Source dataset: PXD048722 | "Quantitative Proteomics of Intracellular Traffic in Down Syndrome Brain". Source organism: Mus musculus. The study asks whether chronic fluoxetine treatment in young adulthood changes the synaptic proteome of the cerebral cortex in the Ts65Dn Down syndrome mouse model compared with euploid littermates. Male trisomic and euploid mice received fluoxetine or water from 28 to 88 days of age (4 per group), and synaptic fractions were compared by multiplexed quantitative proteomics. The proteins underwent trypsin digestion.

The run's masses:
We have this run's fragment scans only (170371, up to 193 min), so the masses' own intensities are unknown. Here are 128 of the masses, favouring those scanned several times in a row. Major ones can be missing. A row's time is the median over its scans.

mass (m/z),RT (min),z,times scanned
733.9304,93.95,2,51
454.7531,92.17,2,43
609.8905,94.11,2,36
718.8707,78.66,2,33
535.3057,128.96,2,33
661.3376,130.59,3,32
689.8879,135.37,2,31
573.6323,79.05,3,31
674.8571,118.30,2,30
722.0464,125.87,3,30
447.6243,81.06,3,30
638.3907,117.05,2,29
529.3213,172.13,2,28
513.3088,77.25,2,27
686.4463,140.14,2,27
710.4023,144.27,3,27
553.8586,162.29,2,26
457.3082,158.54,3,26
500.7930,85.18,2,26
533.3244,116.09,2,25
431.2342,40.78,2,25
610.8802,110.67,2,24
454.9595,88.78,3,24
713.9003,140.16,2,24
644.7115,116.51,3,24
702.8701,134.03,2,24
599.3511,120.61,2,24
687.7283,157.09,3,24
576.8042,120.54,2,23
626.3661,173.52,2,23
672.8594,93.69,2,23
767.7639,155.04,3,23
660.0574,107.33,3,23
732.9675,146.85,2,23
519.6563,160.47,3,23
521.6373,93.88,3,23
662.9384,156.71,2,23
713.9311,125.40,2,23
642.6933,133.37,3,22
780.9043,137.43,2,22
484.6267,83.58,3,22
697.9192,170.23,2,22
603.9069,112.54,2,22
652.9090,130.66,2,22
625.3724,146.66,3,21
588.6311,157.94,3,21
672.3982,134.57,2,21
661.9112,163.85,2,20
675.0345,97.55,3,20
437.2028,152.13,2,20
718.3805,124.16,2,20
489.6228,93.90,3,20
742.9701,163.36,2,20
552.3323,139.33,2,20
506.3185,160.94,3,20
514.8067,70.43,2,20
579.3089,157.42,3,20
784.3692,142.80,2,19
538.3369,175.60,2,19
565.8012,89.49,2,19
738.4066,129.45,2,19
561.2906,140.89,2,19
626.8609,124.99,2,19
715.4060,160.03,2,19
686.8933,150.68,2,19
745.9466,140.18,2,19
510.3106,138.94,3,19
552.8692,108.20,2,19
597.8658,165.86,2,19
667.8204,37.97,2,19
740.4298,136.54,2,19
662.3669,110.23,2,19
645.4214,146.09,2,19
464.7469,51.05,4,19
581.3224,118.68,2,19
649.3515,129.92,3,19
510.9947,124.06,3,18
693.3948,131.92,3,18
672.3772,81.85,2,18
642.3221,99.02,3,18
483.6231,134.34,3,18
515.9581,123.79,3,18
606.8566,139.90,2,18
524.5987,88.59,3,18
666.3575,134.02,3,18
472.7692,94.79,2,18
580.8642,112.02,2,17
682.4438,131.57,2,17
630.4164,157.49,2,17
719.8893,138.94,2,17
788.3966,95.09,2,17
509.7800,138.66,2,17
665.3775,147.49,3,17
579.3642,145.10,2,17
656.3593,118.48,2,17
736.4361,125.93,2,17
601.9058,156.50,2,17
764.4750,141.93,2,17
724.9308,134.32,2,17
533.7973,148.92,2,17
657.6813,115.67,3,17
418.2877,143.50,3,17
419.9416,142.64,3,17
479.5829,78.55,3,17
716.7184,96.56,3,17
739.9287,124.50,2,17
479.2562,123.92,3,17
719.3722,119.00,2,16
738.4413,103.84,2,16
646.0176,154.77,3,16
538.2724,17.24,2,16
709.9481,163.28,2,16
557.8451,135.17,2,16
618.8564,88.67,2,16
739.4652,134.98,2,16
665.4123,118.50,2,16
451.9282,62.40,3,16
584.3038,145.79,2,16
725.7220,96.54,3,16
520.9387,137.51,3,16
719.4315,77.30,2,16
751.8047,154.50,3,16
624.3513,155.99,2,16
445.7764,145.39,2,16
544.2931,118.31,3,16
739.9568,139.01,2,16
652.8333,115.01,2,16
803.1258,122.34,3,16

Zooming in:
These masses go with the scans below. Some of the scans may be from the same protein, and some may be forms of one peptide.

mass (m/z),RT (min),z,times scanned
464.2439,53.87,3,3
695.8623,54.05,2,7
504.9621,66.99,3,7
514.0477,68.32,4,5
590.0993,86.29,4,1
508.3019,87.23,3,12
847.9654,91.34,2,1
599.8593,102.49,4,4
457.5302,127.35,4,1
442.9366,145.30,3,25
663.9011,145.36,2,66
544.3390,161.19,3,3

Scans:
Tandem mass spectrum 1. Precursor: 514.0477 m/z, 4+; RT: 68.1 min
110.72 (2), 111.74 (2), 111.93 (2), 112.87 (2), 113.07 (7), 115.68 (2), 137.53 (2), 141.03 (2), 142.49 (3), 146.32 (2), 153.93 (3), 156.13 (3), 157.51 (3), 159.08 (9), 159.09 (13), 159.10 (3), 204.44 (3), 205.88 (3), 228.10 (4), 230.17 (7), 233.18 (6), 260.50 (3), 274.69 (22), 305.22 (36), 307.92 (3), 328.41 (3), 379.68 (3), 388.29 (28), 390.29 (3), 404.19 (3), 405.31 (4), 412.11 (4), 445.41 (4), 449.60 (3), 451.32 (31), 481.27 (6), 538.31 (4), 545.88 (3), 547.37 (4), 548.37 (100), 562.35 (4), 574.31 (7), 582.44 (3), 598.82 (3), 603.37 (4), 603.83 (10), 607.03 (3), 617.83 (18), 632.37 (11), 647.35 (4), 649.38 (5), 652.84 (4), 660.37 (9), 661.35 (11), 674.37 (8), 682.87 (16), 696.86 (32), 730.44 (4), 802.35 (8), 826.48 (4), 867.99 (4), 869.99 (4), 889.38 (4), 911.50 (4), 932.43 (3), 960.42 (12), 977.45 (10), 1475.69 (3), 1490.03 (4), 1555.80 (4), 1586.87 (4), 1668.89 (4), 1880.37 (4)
Labelled peaks: 548.37: y2, 305.22: tag ion, 696.86: b9++, 451.32: y1, 274.69: y2++, 159.09: imm W, 960.42: b8, 632.37: y10+++, 159.08: b2, 603.37: y9+++, 228.10: b3-H2O, 562.35: internal EK(+304.21), 932.43: a8
Putative peptide: ASSWNREEK(+304.21)IPK(+304.21), probability 99%
From: Neuronal-specific septin-3 (Septin3, Q9Z1S5)

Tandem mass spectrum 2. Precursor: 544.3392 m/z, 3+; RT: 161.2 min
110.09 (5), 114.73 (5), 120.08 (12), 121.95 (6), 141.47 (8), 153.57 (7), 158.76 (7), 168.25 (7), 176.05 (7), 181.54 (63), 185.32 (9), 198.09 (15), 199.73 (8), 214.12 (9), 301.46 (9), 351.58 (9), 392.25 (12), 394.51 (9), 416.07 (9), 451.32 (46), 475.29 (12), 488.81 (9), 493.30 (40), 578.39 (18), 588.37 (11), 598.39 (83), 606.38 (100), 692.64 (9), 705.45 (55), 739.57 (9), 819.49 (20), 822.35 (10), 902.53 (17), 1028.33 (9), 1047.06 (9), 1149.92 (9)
Labelled peaks: 606.38: b3, 598.39: y2, 705.45: b4, 451.32: y1, 493.30: b2, 819.49: b5, 578.39: a3, 902.53: b6-H2O, 392.25: b1, 475.29: b2-H2O, 120.08: imm F, 588.37: b3-H2O, 214.12: internal VN
Putative peptide: (+304.21)-STLVNTLFK(+304.21), probability 98%
From: Neuronal-specific septin-3 (Septin3, Q9Z1S5)

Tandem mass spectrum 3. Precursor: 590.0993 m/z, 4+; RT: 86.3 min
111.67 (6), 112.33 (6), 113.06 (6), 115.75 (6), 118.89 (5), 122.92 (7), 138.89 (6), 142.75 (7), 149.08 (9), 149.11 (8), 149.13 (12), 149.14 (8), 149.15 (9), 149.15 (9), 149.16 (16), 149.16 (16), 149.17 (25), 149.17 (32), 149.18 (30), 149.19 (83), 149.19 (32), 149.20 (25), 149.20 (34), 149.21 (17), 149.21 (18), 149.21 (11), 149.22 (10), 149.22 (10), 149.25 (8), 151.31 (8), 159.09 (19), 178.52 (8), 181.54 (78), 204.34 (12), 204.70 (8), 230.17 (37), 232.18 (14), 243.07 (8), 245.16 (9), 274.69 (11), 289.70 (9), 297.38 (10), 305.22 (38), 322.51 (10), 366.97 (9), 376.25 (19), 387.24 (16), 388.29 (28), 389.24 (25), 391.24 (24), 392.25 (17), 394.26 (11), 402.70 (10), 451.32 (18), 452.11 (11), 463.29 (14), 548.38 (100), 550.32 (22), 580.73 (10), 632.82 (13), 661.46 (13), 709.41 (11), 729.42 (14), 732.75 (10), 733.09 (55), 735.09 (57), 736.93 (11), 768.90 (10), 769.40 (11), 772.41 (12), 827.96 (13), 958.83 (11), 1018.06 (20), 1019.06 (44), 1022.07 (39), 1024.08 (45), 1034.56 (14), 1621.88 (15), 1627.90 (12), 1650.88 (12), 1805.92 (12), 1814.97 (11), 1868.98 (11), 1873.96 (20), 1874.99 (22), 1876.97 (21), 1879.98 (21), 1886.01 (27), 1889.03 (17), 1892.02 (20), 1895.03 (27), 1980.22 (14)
Against scan 1, the neutral mass is about 304.21 Da heavier. The peaks in common include that scan's y1, y2 and y2++. Shifted by that mass: that scan's b2 to 463.29.
Labelled peaks: 548.38: y2, 305.22: tag ion, 550.32: b3, 376.25: b1, 159.09: imm W, 451.32: y1, 463.29: b2, 661.46: y3, 632.82: b8++, 274.69: y2++
Putative peptide: (+304.21)-ASSWNREEK(+304.21)IPK(+304.21), probability 90%
From: Neuronal-specific septin-3 (Septin3, Q9Z1S5)

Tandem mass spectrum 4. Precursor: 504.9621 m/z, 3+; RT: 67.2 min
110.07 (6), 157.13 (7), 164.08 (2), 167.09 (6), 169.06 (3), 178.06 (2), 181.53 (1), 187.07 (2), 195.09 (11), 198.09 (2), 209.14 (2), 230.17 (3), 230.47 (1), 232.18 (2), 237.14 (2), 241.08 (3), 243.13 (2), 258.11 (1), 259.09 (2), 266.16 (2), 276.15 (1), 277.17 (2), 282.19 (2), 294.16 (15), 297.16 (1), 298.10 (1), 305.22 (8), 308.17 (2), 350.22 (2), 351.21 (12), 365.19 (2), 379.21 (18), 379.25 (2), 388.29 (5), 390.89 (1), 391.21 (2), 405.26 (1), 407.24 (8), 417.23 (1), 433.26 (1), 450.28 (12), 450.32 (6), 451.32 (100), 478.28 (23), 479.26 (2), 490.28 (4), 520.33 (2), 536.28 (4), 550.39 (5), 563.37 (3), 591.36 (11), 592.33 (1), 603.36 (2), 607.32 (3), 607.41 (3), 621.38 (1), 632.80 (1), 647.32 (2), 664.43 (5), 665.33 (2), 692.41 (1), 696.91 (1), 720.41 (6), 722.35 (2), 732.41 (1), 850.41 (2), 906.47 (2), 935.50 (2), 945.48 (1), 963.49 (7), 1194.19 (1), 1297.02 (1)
Labelled peaks: 451.32: y1, 478.28: b5, 379.21: b4, 294.16: internal GHV, 450.28: a5, 351.21: a4, 195.09: internal GH, 591.36: b6, 407.24: internal IGHV, 305.22: tag ion, 157.13: a2, 963.49: b10, 110.07: imm H, 167.09: internal GH-CO, 720.41: b7, 664.43: y4, 550.39: y2, 241.08: internal EE-H2O, 607.41: y3, 169.06: internal EG-H2O, 563.37: a6, 308.17: internal IGH, 187.07: internal EG, 935.50: a10, 209.14: internal HV-CO, 259.09: internal EE, 243.13: internal IE, 237.14: internal HV, 350.22: internal HVI, 906.47: b9, 479.26: internal HVIE, 945.48: b10-H2O, 692.41: a7
Putative peptide: AIGHVIEEGGVK(+304.21), probability 99%
From: Neuronal-specific septin-3 (Septin3, Q9Z1S5)

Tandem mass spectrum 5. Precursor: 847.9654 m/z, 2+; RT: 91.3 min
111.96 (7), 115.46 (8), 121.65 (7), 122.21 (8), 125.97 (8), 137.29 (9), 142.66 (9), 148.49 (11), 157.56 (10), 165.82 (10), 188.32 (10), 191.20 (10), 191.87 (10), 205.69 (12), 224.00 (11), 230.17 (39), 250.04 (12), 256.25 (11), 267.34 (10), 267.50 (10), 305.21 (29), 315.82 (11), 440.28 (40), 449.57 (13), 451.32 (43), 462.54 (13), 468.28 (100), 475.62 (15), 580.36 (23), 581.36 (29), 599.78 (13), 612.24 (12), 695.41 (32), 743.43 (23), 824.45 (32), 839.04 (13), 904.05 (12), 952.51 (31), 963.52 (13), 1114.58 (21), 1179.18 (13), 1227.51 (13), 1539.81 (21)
Labelled peaks: 468.28: b1, 451.32: y1, 440.28: a1, 824.45: b4, 695.41: b3, 952.51: b5, 581.36: b2, 305.21: tag ion, 743.43: y3, 580.36: y2, 1114.58: y6
Putative peptide: (+304.21)-YINEQYEK(+304.21), probability 99%
From: Neuronal-specific septin-3 (Septin3, Q9Z1S5)

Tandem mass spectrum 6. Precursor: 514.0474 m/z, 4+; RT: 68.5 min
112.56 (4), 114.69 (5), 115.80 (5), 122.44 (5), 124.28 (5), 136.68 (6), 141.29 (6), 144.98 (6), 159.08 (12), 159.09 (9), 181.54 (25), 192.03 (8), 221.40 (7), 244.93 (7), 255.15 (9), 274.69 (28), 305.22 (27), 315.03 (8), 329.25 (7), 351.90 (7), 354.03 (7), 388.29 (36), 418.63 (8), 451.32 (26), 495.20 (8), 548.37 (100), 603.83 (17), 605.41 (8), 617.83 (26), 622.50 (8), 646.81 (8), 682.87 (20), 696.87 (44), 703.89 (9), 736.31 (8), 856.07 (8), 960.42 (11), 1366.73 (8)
Same precursor as scan 1 and at about the same time. Recurring here: that scan's b2, b8, b9++, y1, y2 and y2++.
Labelled peaks: 548.37: y2, 696.87: b9++, 274.69: y2++, 305.22: tag ion, 451.32: y1, 159.08: b2, 960.42: b8, 159.09: imm W
Putative peptide: ASSWNREEK(+304.21)IPK(+304.21), probability 85%
From: Neuronal-specific septin-3 (Septin3, Q9Z1S5)

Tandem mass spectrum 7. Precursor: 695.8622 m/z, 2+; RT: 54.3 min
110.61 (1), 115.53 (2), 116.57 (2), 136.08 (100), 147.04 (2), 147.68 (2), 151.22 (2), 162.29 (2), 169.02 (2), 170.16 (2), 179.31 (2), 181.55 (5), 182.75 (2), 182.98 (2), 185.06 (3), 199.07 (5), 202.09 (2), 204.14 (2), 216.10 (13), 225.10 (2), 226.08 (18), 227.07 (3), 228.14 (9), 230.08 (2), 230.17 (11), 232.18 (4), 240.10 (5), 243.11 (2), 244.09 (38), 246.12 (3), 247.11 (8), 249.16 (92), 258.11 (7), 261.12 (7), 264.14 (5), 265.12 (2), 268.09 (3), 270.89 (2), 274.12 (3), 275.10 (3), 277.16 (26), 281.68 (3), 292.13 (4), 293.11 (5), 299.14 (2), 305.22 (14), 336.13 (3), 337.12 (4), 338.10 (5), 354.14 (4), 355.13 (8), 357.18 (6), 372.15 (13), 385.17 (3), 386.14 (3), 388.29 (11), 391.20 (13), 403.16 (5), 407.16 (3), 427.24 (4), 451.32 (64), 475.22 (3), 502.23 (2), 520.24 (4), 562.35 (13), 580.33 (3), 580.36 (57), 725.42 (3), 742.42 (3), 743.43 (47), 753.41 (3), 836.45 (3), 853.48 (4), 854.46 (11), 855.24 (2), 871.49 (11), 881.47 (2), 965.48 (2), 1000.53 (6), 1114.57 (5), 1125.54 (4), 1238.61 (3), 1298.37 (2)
Relative to scan 5, this peptide measures about 304.21 Da lighter. Recurring here: scan 5's y1, y2, y3 and y6. Shifted by that mass: that scan's b2 to 277.16, b3 to 391.20, b4 to 520.24.
Labelled peaks: 136.08: imm Y, 249.16: a2, 451.32: y1, 580.36: y2, 743.43: y3, 244.09: internal NE, 277.16: b2, 226.08: internal NE-H2O, 305.22: tag ion, 372.15: internal NEQ, 562.35: y2-H2O, 216.10: internal NE-CO, 391.20: b3, 854.46: y4-NH3, 871.49: y4, 228.14: internal IN, 258.11: internal EQ, 357.18: internal INE, 1000.53: y5, 264.14: internal QY-CO, 293.11: internal YE, 1114.57: y6, 240.10: internal EQ-H2O, 853.48: y4-H2O, 427.24: y4-H2O++, 292.13: internal QY, 354.14: internal NEQ-H2O, 520.24: b4, 725.42: y3-H2O, 275.10: internal YE-H2O, 502.23: b4-H2O, 265.12: internal YE-CO
Putative peptide: YINEQYEK(+304.21), probability 99%
From: Neuronal-specific septin-3 (Septin3, Q9Z1S5)

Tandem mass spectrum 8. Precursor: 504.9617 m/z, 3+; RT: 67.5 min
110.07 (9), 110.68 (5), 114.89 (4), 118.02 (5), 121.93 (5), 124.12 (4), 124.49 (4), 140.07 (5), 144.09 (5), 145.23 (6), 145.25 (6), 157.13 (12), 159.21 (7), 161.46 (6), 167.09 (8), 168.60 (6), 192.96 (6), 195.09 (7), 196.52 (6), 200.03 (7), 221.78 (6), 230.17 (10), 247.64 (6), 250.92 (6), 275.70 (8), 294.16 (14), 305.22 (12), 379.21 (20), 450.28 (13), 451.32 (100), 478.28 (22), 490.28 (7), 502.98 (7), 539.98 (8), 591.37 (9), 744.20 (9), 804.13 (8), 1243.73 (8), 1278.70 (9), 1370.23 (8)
Same precursor as scan 4 and at about the same time. Shared peaks include scan 4's b4, b5, b6 and y1.
Labelled peaks: 451.32: y1, 478.28: b5, 379.21: b4, 294.16: internal GHV, 450.28: a5, 305.22: tag ion, 157.13: a2, 110.07: imm H, 591.37: b6, 275.70: y2++, 167.09: internal GH-CO, 195.09: internal GH
Putative peptide: AIGHVIEEGGVK(+304.21), probability 85%
From: Neuronal-specific septin-3 (Septin3, Q9Z1S5)

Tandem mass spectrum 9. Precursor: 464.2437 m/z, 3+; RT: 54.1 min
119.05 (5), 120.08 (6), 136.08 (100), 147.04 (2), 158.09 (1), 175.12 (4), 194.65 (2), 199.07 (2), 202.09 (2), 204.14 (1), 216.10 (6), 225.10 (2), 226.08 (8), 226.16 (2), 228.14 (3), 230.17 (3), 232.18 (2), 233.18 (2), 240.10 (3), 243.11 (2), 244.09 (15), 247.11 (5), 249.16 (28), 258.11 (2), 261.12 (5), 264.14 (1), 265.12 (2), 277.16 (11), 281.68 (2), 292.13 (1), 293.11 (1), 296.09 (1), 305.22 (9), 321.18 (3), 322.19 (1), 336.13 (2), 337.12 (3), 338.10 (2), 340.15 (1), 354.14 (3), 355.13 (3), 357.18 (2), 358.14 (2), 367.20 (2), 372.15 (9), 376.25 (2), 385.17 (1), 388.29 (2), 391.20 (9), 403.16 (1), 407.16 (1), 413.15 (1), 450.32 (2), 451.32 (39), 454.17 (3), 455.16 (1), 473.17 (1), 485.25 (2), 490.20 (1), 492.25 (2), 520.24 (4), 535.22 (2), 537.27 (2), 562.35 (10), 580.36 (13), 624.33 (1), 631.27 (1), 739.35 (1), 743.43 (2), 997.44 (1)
The same neutral mass as scan 7, at another charge and at about the same time. Shared peaks include that scan's b2, b3, b4, y1, y2 and y3.
Labelled peaks: 136.08: imm Y, 451.32: y1, 249.16: a2, 244.09: internal NE, 580.36: y2, 277.16: b2, 562.35: y2-H2O, 391.20: b3, 305.22: tag ion, 372.15: internal NEQ, 226.08: internal NE-H2O, 216.10: internal NE-CO, 520.24: b4, 354.14: internal NEQ-H2O, 228.14: internal IN, 240.10: internal EQ-H2O, 265.12: internal YE-CO, 743.43: y3, 226.16: y1++, 357.18: internal INE, 535.22: internal NEQY, 281.68: y2-H2O++, 258.11: internal EQ, 492.25: a4, 264.14: internal QY-CO, 292.13: internal QY, 293.11: internal YE, 631.27: b5-NH3
Putative peptide: YINEQYEK(+304.21), probability 99%
From: Neuronal-specific septin-3 (Septin3, Q9Z1S5)

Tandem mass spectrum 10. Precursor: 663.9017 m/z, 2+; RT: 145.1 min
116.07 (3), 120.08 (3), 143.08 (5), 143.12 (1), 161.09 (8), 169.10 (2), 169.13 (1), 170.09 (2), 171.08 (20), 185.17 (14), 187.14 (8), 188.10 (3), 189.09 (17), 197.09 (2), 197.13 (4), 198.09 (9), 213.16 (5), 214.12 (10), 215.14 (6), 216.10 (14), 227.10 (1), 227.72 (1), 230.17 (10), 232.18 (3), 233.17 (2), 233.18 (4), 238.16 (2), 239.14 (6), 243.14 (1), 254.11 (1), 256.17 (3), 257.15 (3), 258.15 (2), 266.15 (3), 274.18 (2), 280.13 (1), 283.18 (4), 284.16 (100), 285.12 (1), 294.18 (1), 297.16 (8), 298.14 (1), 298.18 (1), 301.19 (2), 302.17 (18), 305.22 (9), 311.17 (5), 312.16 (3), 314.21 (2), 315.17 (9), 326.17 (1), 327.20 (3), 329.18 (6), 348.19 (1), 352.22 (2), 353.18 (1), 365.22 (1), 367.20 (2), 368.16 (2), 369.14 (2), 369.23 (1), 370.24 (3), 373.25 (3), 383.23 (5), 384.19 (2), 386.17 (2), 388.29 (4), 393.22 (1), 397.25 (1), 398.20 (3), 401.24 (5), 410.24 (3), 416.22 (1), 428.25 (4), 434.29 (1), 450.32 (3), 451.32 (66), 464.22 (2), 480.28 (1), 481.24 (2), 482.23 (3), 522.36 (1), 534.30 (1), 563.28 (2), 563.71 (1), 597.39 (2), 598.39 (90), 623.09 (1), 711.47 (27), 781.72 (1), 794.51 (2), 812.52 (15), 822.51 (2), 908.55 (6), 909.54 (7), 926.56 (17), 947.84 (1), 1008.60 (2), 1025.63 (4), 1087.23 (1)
Compared with scan 2, the neutral mass is about 304.21 Da lighter. The peaks in common include that scan's y1 and y2. Moved by the same mass: that scan's b2 to 189.09, b3 to 302.17, b4 to 401.24.
Labelled peaks: 284.16: b3-H2O, 598.39: y2, 451.32: y1, 711.47: y3, 171.08: b2-H2O, 302.17: b3, 926.56: y5, 189.09: b2, 812.52: y4, 216.10: internal NT, 185.17: internal LV-CO, 214.12: internal VN, 305.22: tag ion, 315.17: internal VNT, 198.09: internal NT-H2O, 297.16: internal VNT-H2O, 161.09: a2, 187.14: internal TL-CO, 909.54: y5-NH3, 215.14: internal TL, 329.18: internal NTL, 908.55: y5-H2O, 383.23: b4-H2O, 401.24: b4, 213.16: internal LV, 311.17: internal NTL-H2O, 197.13: internal TL-H2O, 1025.63: y6, 428.25: internal TLVN, 373.25: a4, 188.10: internal NT-CO, 327.20: internal LVN, 120.08: imm F, 274.18: a3, 794.51: y4-H2O, 314.21: internal TLV, 1008.60: y6-NH3, 434.29: y1-NH3
Putative peptide: STLVNTLFK(+304.21), probability 99%
From: Neuronal-specific septin-3 (Septin3, Q9Z1S5)

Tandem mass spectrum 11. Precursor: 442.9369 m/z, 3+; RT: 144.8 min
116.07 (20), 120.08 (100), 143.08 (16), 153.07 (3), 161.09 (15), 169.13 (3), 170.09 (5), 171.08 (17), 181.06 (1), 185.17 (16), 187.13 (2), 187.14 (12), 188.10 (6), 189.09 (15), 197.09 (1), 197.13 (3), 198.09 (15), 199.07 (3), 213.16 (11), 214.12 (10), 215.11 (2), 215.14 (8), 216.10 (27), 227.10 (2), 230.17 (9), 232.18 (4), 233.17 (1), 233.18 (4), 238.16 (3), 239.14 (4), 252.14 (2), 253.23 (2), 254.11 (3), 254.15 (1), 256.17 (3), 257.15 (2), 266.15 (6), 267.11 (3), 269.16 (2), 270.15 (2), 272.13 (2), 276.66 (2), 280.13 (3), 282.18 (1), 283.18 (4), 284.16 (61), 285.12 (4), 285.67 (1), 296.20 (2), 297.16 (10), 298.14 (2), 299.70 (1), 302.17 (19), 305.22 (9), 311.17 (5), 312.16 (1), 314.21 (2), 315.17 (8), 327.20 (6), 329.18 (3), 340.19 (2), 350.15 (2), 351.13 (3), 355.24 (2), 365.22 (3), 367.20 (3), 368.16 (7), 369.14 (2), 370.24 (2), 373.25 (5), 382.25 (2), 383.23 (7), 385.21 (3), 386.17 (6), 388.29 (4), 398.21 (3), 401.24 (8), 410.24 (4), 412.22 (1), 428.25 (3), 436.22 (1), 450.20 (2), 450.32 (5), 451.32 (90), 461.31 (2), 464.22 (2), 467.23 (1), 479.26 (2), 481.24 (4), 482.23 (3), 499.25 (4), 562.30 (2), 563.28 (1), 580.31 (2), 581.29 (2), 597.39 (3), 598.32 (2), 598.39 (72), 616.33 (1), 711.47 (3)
Same neutral mass as scan 10, in a different charge state and at about the same time. The peaks in common include that scan's b2, b3, b4, y1, y2 and y3.
Labelled peaks: 120.08: imm F, 451.32: y1, 598.39: y2, 284.16: b3-H2O, 216.10: internal NT, 302.17: b3, 171.08: b2-H2O, 185.17: internal LV-CO, 161.09: a2, 189.09: b2, 198.09: internal NT-H2O, 187.14: internal TL-CO, 213.16: internal LV, 297.16: internal VNT-H2O, 214.12: internal VN, 305.22: tag ion, 215.14: internal TL, 315.17: internal VNT, 401.24: b4, 383.23: b4-H2O, 327.20: internal LVN, 188.10: internal NT-CO, 373.25: a4, 311.17: internal NTL-H2O, 428.25: internal TLVN, 197.13: internal TL-H2O, 711.47: y3, 329.18: internal NTL, 598.32: b6-H2O, 314.21: internal TLV, 296.20: internal TLV-H2O, 616.33: b6, 299.70: y2++
Putative peptide: STLVNTLFK(+304.21), probability 99%
From: Neuronal-specific septin-3 (Septin3, Q9Z1S5)

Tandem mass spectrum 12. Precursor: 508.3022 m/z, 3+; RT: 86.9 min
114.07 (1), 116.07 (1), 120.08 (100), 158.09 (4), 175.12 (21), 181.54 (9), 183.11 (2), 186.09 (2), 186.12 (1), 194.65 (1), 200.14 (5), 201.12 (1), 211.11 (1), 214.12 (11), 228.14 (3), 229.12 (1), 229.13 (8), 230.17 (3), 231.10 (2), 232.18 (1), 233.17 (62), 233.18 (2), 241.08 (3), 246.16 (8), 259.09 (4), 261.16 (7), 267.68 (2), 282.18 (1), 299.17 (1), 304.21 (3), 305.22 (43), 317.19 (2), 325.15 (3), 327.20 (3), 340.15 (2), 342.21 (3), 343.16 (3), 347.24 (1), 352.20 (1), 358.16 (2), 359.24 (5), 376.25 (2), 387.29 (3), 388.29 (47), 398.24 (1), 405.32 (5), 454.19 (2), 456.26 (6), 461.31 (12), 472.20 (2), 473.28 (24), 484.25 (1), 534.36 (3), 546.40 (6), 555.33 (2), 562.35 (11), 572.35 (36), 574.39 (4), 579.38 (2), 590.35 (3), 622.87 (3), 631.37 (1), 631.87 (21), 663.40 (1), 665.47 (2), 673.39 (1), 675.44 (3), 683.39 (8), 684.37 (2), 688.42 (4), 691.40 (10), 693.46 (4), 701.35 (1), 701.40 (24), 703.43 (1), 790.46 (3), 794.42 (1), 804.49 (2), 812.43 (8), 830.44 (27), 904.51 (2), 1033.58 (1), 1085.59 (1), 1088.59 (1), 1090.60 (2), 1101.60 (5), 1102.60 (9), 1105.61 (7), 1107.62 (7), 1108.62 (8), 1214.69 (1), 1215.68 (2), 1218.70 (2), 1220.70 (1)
Labelled peaks: 120.08: imm F, 233.17: a2, 305.22: tag ion, 572.35: y5, 830.44: y7, 473.28: y4, 701.40: y6, 175.12: y1, 631.87: y8++, 214.12: internal VN, 562.35: internal K(+304.21)E, 691.40: internal K(+304.21)EE, 683.39: y6-H2O, 246.16: y2, 229.13: y2-NH3, 812.43: y7-H2O, 261.16: b2, 456.26: y4-NH3, 546.40: internal LK(+304.21), 359.24: y3, 200.14: internal NI-CO, 259.09: internal EE, 693.46: b3, 158.09: y1-NH3, 688.42: y9++, 228.14: internal NI, 325.15: internal EVN-H2O, 241.08: internal EE-H2O, 675.44: internal LK(+304.21)E, 343.16: internal EVN, 790.46: internal K(+304.21)EEV, 534.36: internal K(+304.21)E-CO, 327.20: internal VNI, 342.21: y3-NH3, 622.87: y8-H2O++, 231.10: internal EE-CO, 340.15: internal EEV-H2O, 555.33: y5-NH3, 472.20: internal EEVN, 665.47: a3, 358.16: internal EEV, 804.49: internal LK(+304.21)EE, 684.37: y6-NH3, 186.12: internal VN-CO, 347.24: b3++, 398.24: internal VNIA, 201.12: internal EV-CO, 229.12: internal EV, 299.17: internal NIA, 673.39: internal K(+304.21)EE-H2O, 211.11: internal EV-H2O
Putative peptide: FLK(+304.21)EEVNIAR, probability 99%
From: Neuronal-specific septin-3 (Septin3, Q9Z1S5)

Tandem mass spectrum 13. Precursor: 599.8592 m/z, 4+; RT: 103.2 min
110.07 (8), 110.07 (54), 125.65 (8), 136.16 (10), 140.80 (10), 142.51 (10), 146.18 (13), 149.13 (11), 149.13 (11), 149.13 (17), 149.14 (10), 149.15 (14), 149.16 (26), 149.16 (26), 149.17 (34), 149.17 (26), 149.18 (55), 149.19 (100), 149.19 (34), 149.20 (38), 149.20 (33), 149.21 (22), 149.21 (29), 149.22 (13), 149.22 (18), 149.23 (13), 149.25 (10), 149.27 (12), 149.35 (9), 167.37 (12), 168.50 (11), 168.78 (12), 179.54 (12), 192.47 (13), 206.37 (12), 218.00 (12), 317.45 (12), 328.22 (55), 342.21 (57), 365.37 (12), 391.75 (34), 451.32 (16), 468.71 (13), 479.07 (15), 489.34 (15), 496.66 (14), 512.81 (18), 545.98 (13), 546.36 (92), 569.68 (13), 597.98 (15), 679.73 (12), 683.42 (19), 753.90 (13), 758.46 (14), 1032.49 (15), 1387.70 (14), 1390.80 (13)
Labelled peaks: 546.36: b3, 342.21: b4++, 110.07: imm H, 391.75: b5++, 683.42: b4, 512.81: b7++, 451.32: y1, 489.34: b2
Putative peptide: (+304.21)-AIGHVIEEGGVK(+304.21)M(+15.99)K(+304.21), probability 75%
From: Neuronal-specific septin-3 (Septin3, Q9Z1S5), if the peptide is right

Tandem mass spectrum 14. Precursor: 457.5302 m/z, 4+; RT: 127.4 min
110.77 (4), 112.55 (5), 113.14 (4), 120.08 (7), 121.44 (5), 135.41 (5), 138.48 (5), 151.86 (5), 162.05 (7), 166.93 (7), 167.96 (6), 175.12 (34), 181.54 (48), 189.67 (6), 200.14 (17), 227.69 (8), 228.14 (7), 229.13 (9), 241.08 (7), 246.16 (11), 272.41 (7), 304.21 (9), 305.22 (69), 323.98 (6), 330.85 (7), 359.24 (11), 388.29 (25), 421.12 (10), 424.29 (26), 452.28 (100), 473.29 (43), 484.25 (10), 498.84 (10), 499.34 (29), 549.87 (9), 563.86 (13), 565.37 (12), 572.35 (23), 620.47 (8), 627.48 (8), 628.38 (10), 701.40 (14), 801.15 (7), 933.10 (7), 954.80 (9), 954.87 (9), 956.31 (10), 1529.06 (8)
Compared with scan 12, this peptide measures about 304.21 Da heavier. The peaks in common include scan 12's y1, y2, y3, y4, y5 and y6. Moved by the same mass, divided by the ion's charge: that scan's b2 to 565.37, b3++ to 499.34.
Labelled peaks: 452.28: b1, 305.22: tag ion, 473.29: y4, 175.12: y1, 499.34: b3++, 424.29: a1, 572.35: y5, 200.14: internal NI-CO, 701.40: y6, 563.86: b4++, 565.37: b2, 246.16: y2, 359.24: y3, 628.38: b5++, 229.13: y2-NH3, 228.14: internal NI, 120.08: imm F
Putative peptide: (+304.21)-FLK(+304.21)EEVNIAR, probability 99%
From: Neuronal-specific septin-3 (Septin3, Q9Z1S5)

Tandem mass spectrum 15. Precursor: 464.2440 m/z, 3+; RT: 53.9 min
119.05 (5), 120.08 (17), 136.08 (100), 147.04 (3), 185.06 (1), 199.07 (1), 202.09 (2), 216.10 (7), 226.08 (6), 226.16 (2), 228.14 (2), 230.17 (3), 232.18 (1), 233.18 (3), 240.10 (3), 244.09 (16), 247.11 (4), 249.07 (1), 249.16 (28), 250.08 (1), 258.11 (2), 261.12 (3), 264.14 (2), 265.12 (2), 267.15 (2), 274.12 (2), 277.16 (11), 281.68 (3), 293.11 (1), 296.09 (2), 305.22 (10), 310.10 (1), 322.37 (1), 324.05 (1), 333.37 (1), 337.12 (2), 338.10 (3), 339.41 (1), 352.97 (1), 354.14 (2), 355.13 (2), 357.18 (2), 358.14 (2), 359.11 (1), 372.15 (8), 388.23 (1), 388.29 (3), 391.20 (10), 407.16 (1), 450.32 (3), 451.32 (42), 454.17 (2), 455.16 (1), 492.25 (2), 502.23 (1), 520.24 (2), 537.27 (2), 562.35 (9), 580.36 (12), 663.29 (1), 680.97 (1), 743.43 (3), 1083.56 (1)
The same neutral mass as scan 7, in a different charge state and at about the same time. The peaks in common include that scan's b2, b3, b4, y1, y2 and y3.
Labelled peaks: 136.08: imm Y, 451.32: y1, 249.16: a2, 244.09: internal NE, 580.36: y2, 277.16: b2, 305.22: tag ion, 391.20: b3, 562.35: y2-H2O, 372.15: internal NEQ, 216.10: internal NE-CO, 226.08: internal NE-H2O, 240.10: internal EQ-H2O, 281.68: y2-H2O++, 743.43: y3, 520.24: b4, 357.18: internal INE, 228.14: internal IN, 492.25: a4, 265.12: internal YE-CO, 354.14: internal NEQ-H2O, 226.16: y1++, 258.11: internal EQ, 502.23: b4-H2O, 293.11: internal YE
Putative peptide: YINEQYEK(+304.21), probability 99%
From: Neuronal-specific septin-3 (Septin3, Q9Z1S5)

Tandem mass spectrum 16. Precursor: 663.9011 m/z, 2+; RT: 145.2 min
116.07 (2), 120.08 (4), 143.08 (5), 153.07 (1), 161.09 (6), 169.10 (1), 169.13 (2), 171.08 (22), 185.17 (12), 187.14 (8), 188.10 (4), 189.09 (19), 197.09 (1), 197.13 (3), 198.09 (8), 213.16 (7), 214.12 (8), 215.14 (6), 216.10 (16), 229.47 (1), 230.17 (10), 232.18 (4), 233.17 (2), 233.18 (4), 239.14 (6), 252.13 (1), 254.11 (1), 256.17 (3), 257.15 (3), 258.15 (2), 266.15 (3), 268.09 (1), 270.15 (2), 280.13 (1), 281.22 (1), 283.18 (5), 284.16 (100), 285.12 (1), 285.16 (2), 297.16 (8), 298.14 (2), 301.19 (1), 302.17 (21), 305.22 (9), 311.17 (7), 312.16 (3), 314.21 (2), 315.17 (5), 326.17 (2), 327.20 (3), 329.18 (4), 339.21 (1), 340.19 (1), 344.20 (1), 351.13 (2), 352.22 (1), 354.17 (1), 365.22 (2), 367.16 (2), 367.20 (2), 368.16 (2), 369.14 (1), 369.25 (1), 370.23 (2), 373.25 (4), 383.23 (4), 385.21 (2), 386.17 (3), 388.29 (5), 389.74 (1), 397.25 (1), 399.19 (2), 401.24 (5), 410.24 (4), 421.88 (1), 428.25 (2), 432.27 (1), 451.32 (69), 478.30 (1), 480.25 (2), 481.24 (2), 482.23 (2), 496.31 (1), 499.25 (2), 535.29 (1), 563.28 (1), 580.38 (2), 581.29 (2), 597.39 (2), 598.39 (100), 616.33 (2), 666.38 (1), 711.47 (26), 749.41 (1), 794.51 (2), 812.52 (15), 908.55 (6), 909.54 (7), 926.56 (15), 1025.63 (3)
The same precursor as scan 10 and at about the same time. The peaks in common include that scan's b3, b4, y1, y2, y3, y4, y5 and y6.
Labelled peaks: 598.39: y2, 284.16: b3-H2O, 451.32: y1, 711.47: y3, 171.08: b2-H2O, 302.17: b3, 189.09: b2, 216.10: internal NT, 926.56: y5, 812.52: y4, 185.17: internal LV-CO, 305.22: tag ion, 297.16: internal VNT-H2O, 198.09: internal NT-H2O, 187.14: internal TL-CO, 214.12: internal VN, 909.54: y5-NH3, 311.17: internal NTL-H2O, 213.16: internal LV, 908.55: y5-H2O, 161.09: a2, 215.14: internal TL, 315.17: internal VNT, 401.24: b4, 329.18: internal NTL, 383.23: b4-H2O, 188.10: internal NT-CO, 120.08: imm F, 373.25: a4, 1025.63: y6, 197.13: internal TL-H2O, 327.20: internal LVN, 794.51: y4-H2O, 314.21: internal TLV, 428.25: internal TLVN, 616.33: b6, 580.38: y2-H2O
Putative peptide: STLVNTLFK(+304.21), probability 99%
From: Neuronal-specific septin-3 (Septin3, Q9Z1S5)

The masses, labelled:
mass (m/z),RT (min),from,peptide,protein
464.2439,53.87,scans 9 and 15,YINEQYEK(+304.21),Septin3
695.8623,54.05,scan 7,YINEQYEK(+304.21),Septin3
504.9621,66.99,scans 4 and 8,AIGHVIEEGGVK(+304.21),Septin3
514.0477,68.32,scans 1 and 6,ASSWNREEK(+304.21)IPK(+304.21),Septin3
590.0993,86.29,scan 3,(+304.21)-ASSWNREEK(+304.21)IPK(+304.21),Septin3
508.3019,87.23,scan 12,FLK(+304.21)EEVNIAR,Septin3
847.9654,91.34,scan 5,(+304.21)-YINEQYEK(+304.21),Septin3
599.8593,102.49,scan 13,(+304.21)-AIGHVIEEGGVK(+304.21)M(+15.99)K(+304.21) (uncertain),"Septin3, if the peptide is right"
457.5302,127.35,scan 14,(+304.21)-FLK(+304.21)EEVNIAR,Septin3
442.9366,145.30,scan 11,STLVNTLFK(+304.21),Septin3
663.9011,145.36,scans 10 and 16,STLVNTLFK(+304.21),Septin3
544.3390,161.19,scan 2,(+304.21)-STLVNTLFK(+304.21),Septin3

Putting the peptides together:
- Scans 1, 2, 3, 4, 5, 6, 7, 8, 9, 10, 11, 12, 14, 15 and 16: 5 peptides of Neuronal-specific septin-3 (Septin3, Q9Z1S5). These scans cover residues 75-83, 90-101, 107-118 and 145-162 of its 350 residues. Scan 13 may belong here too.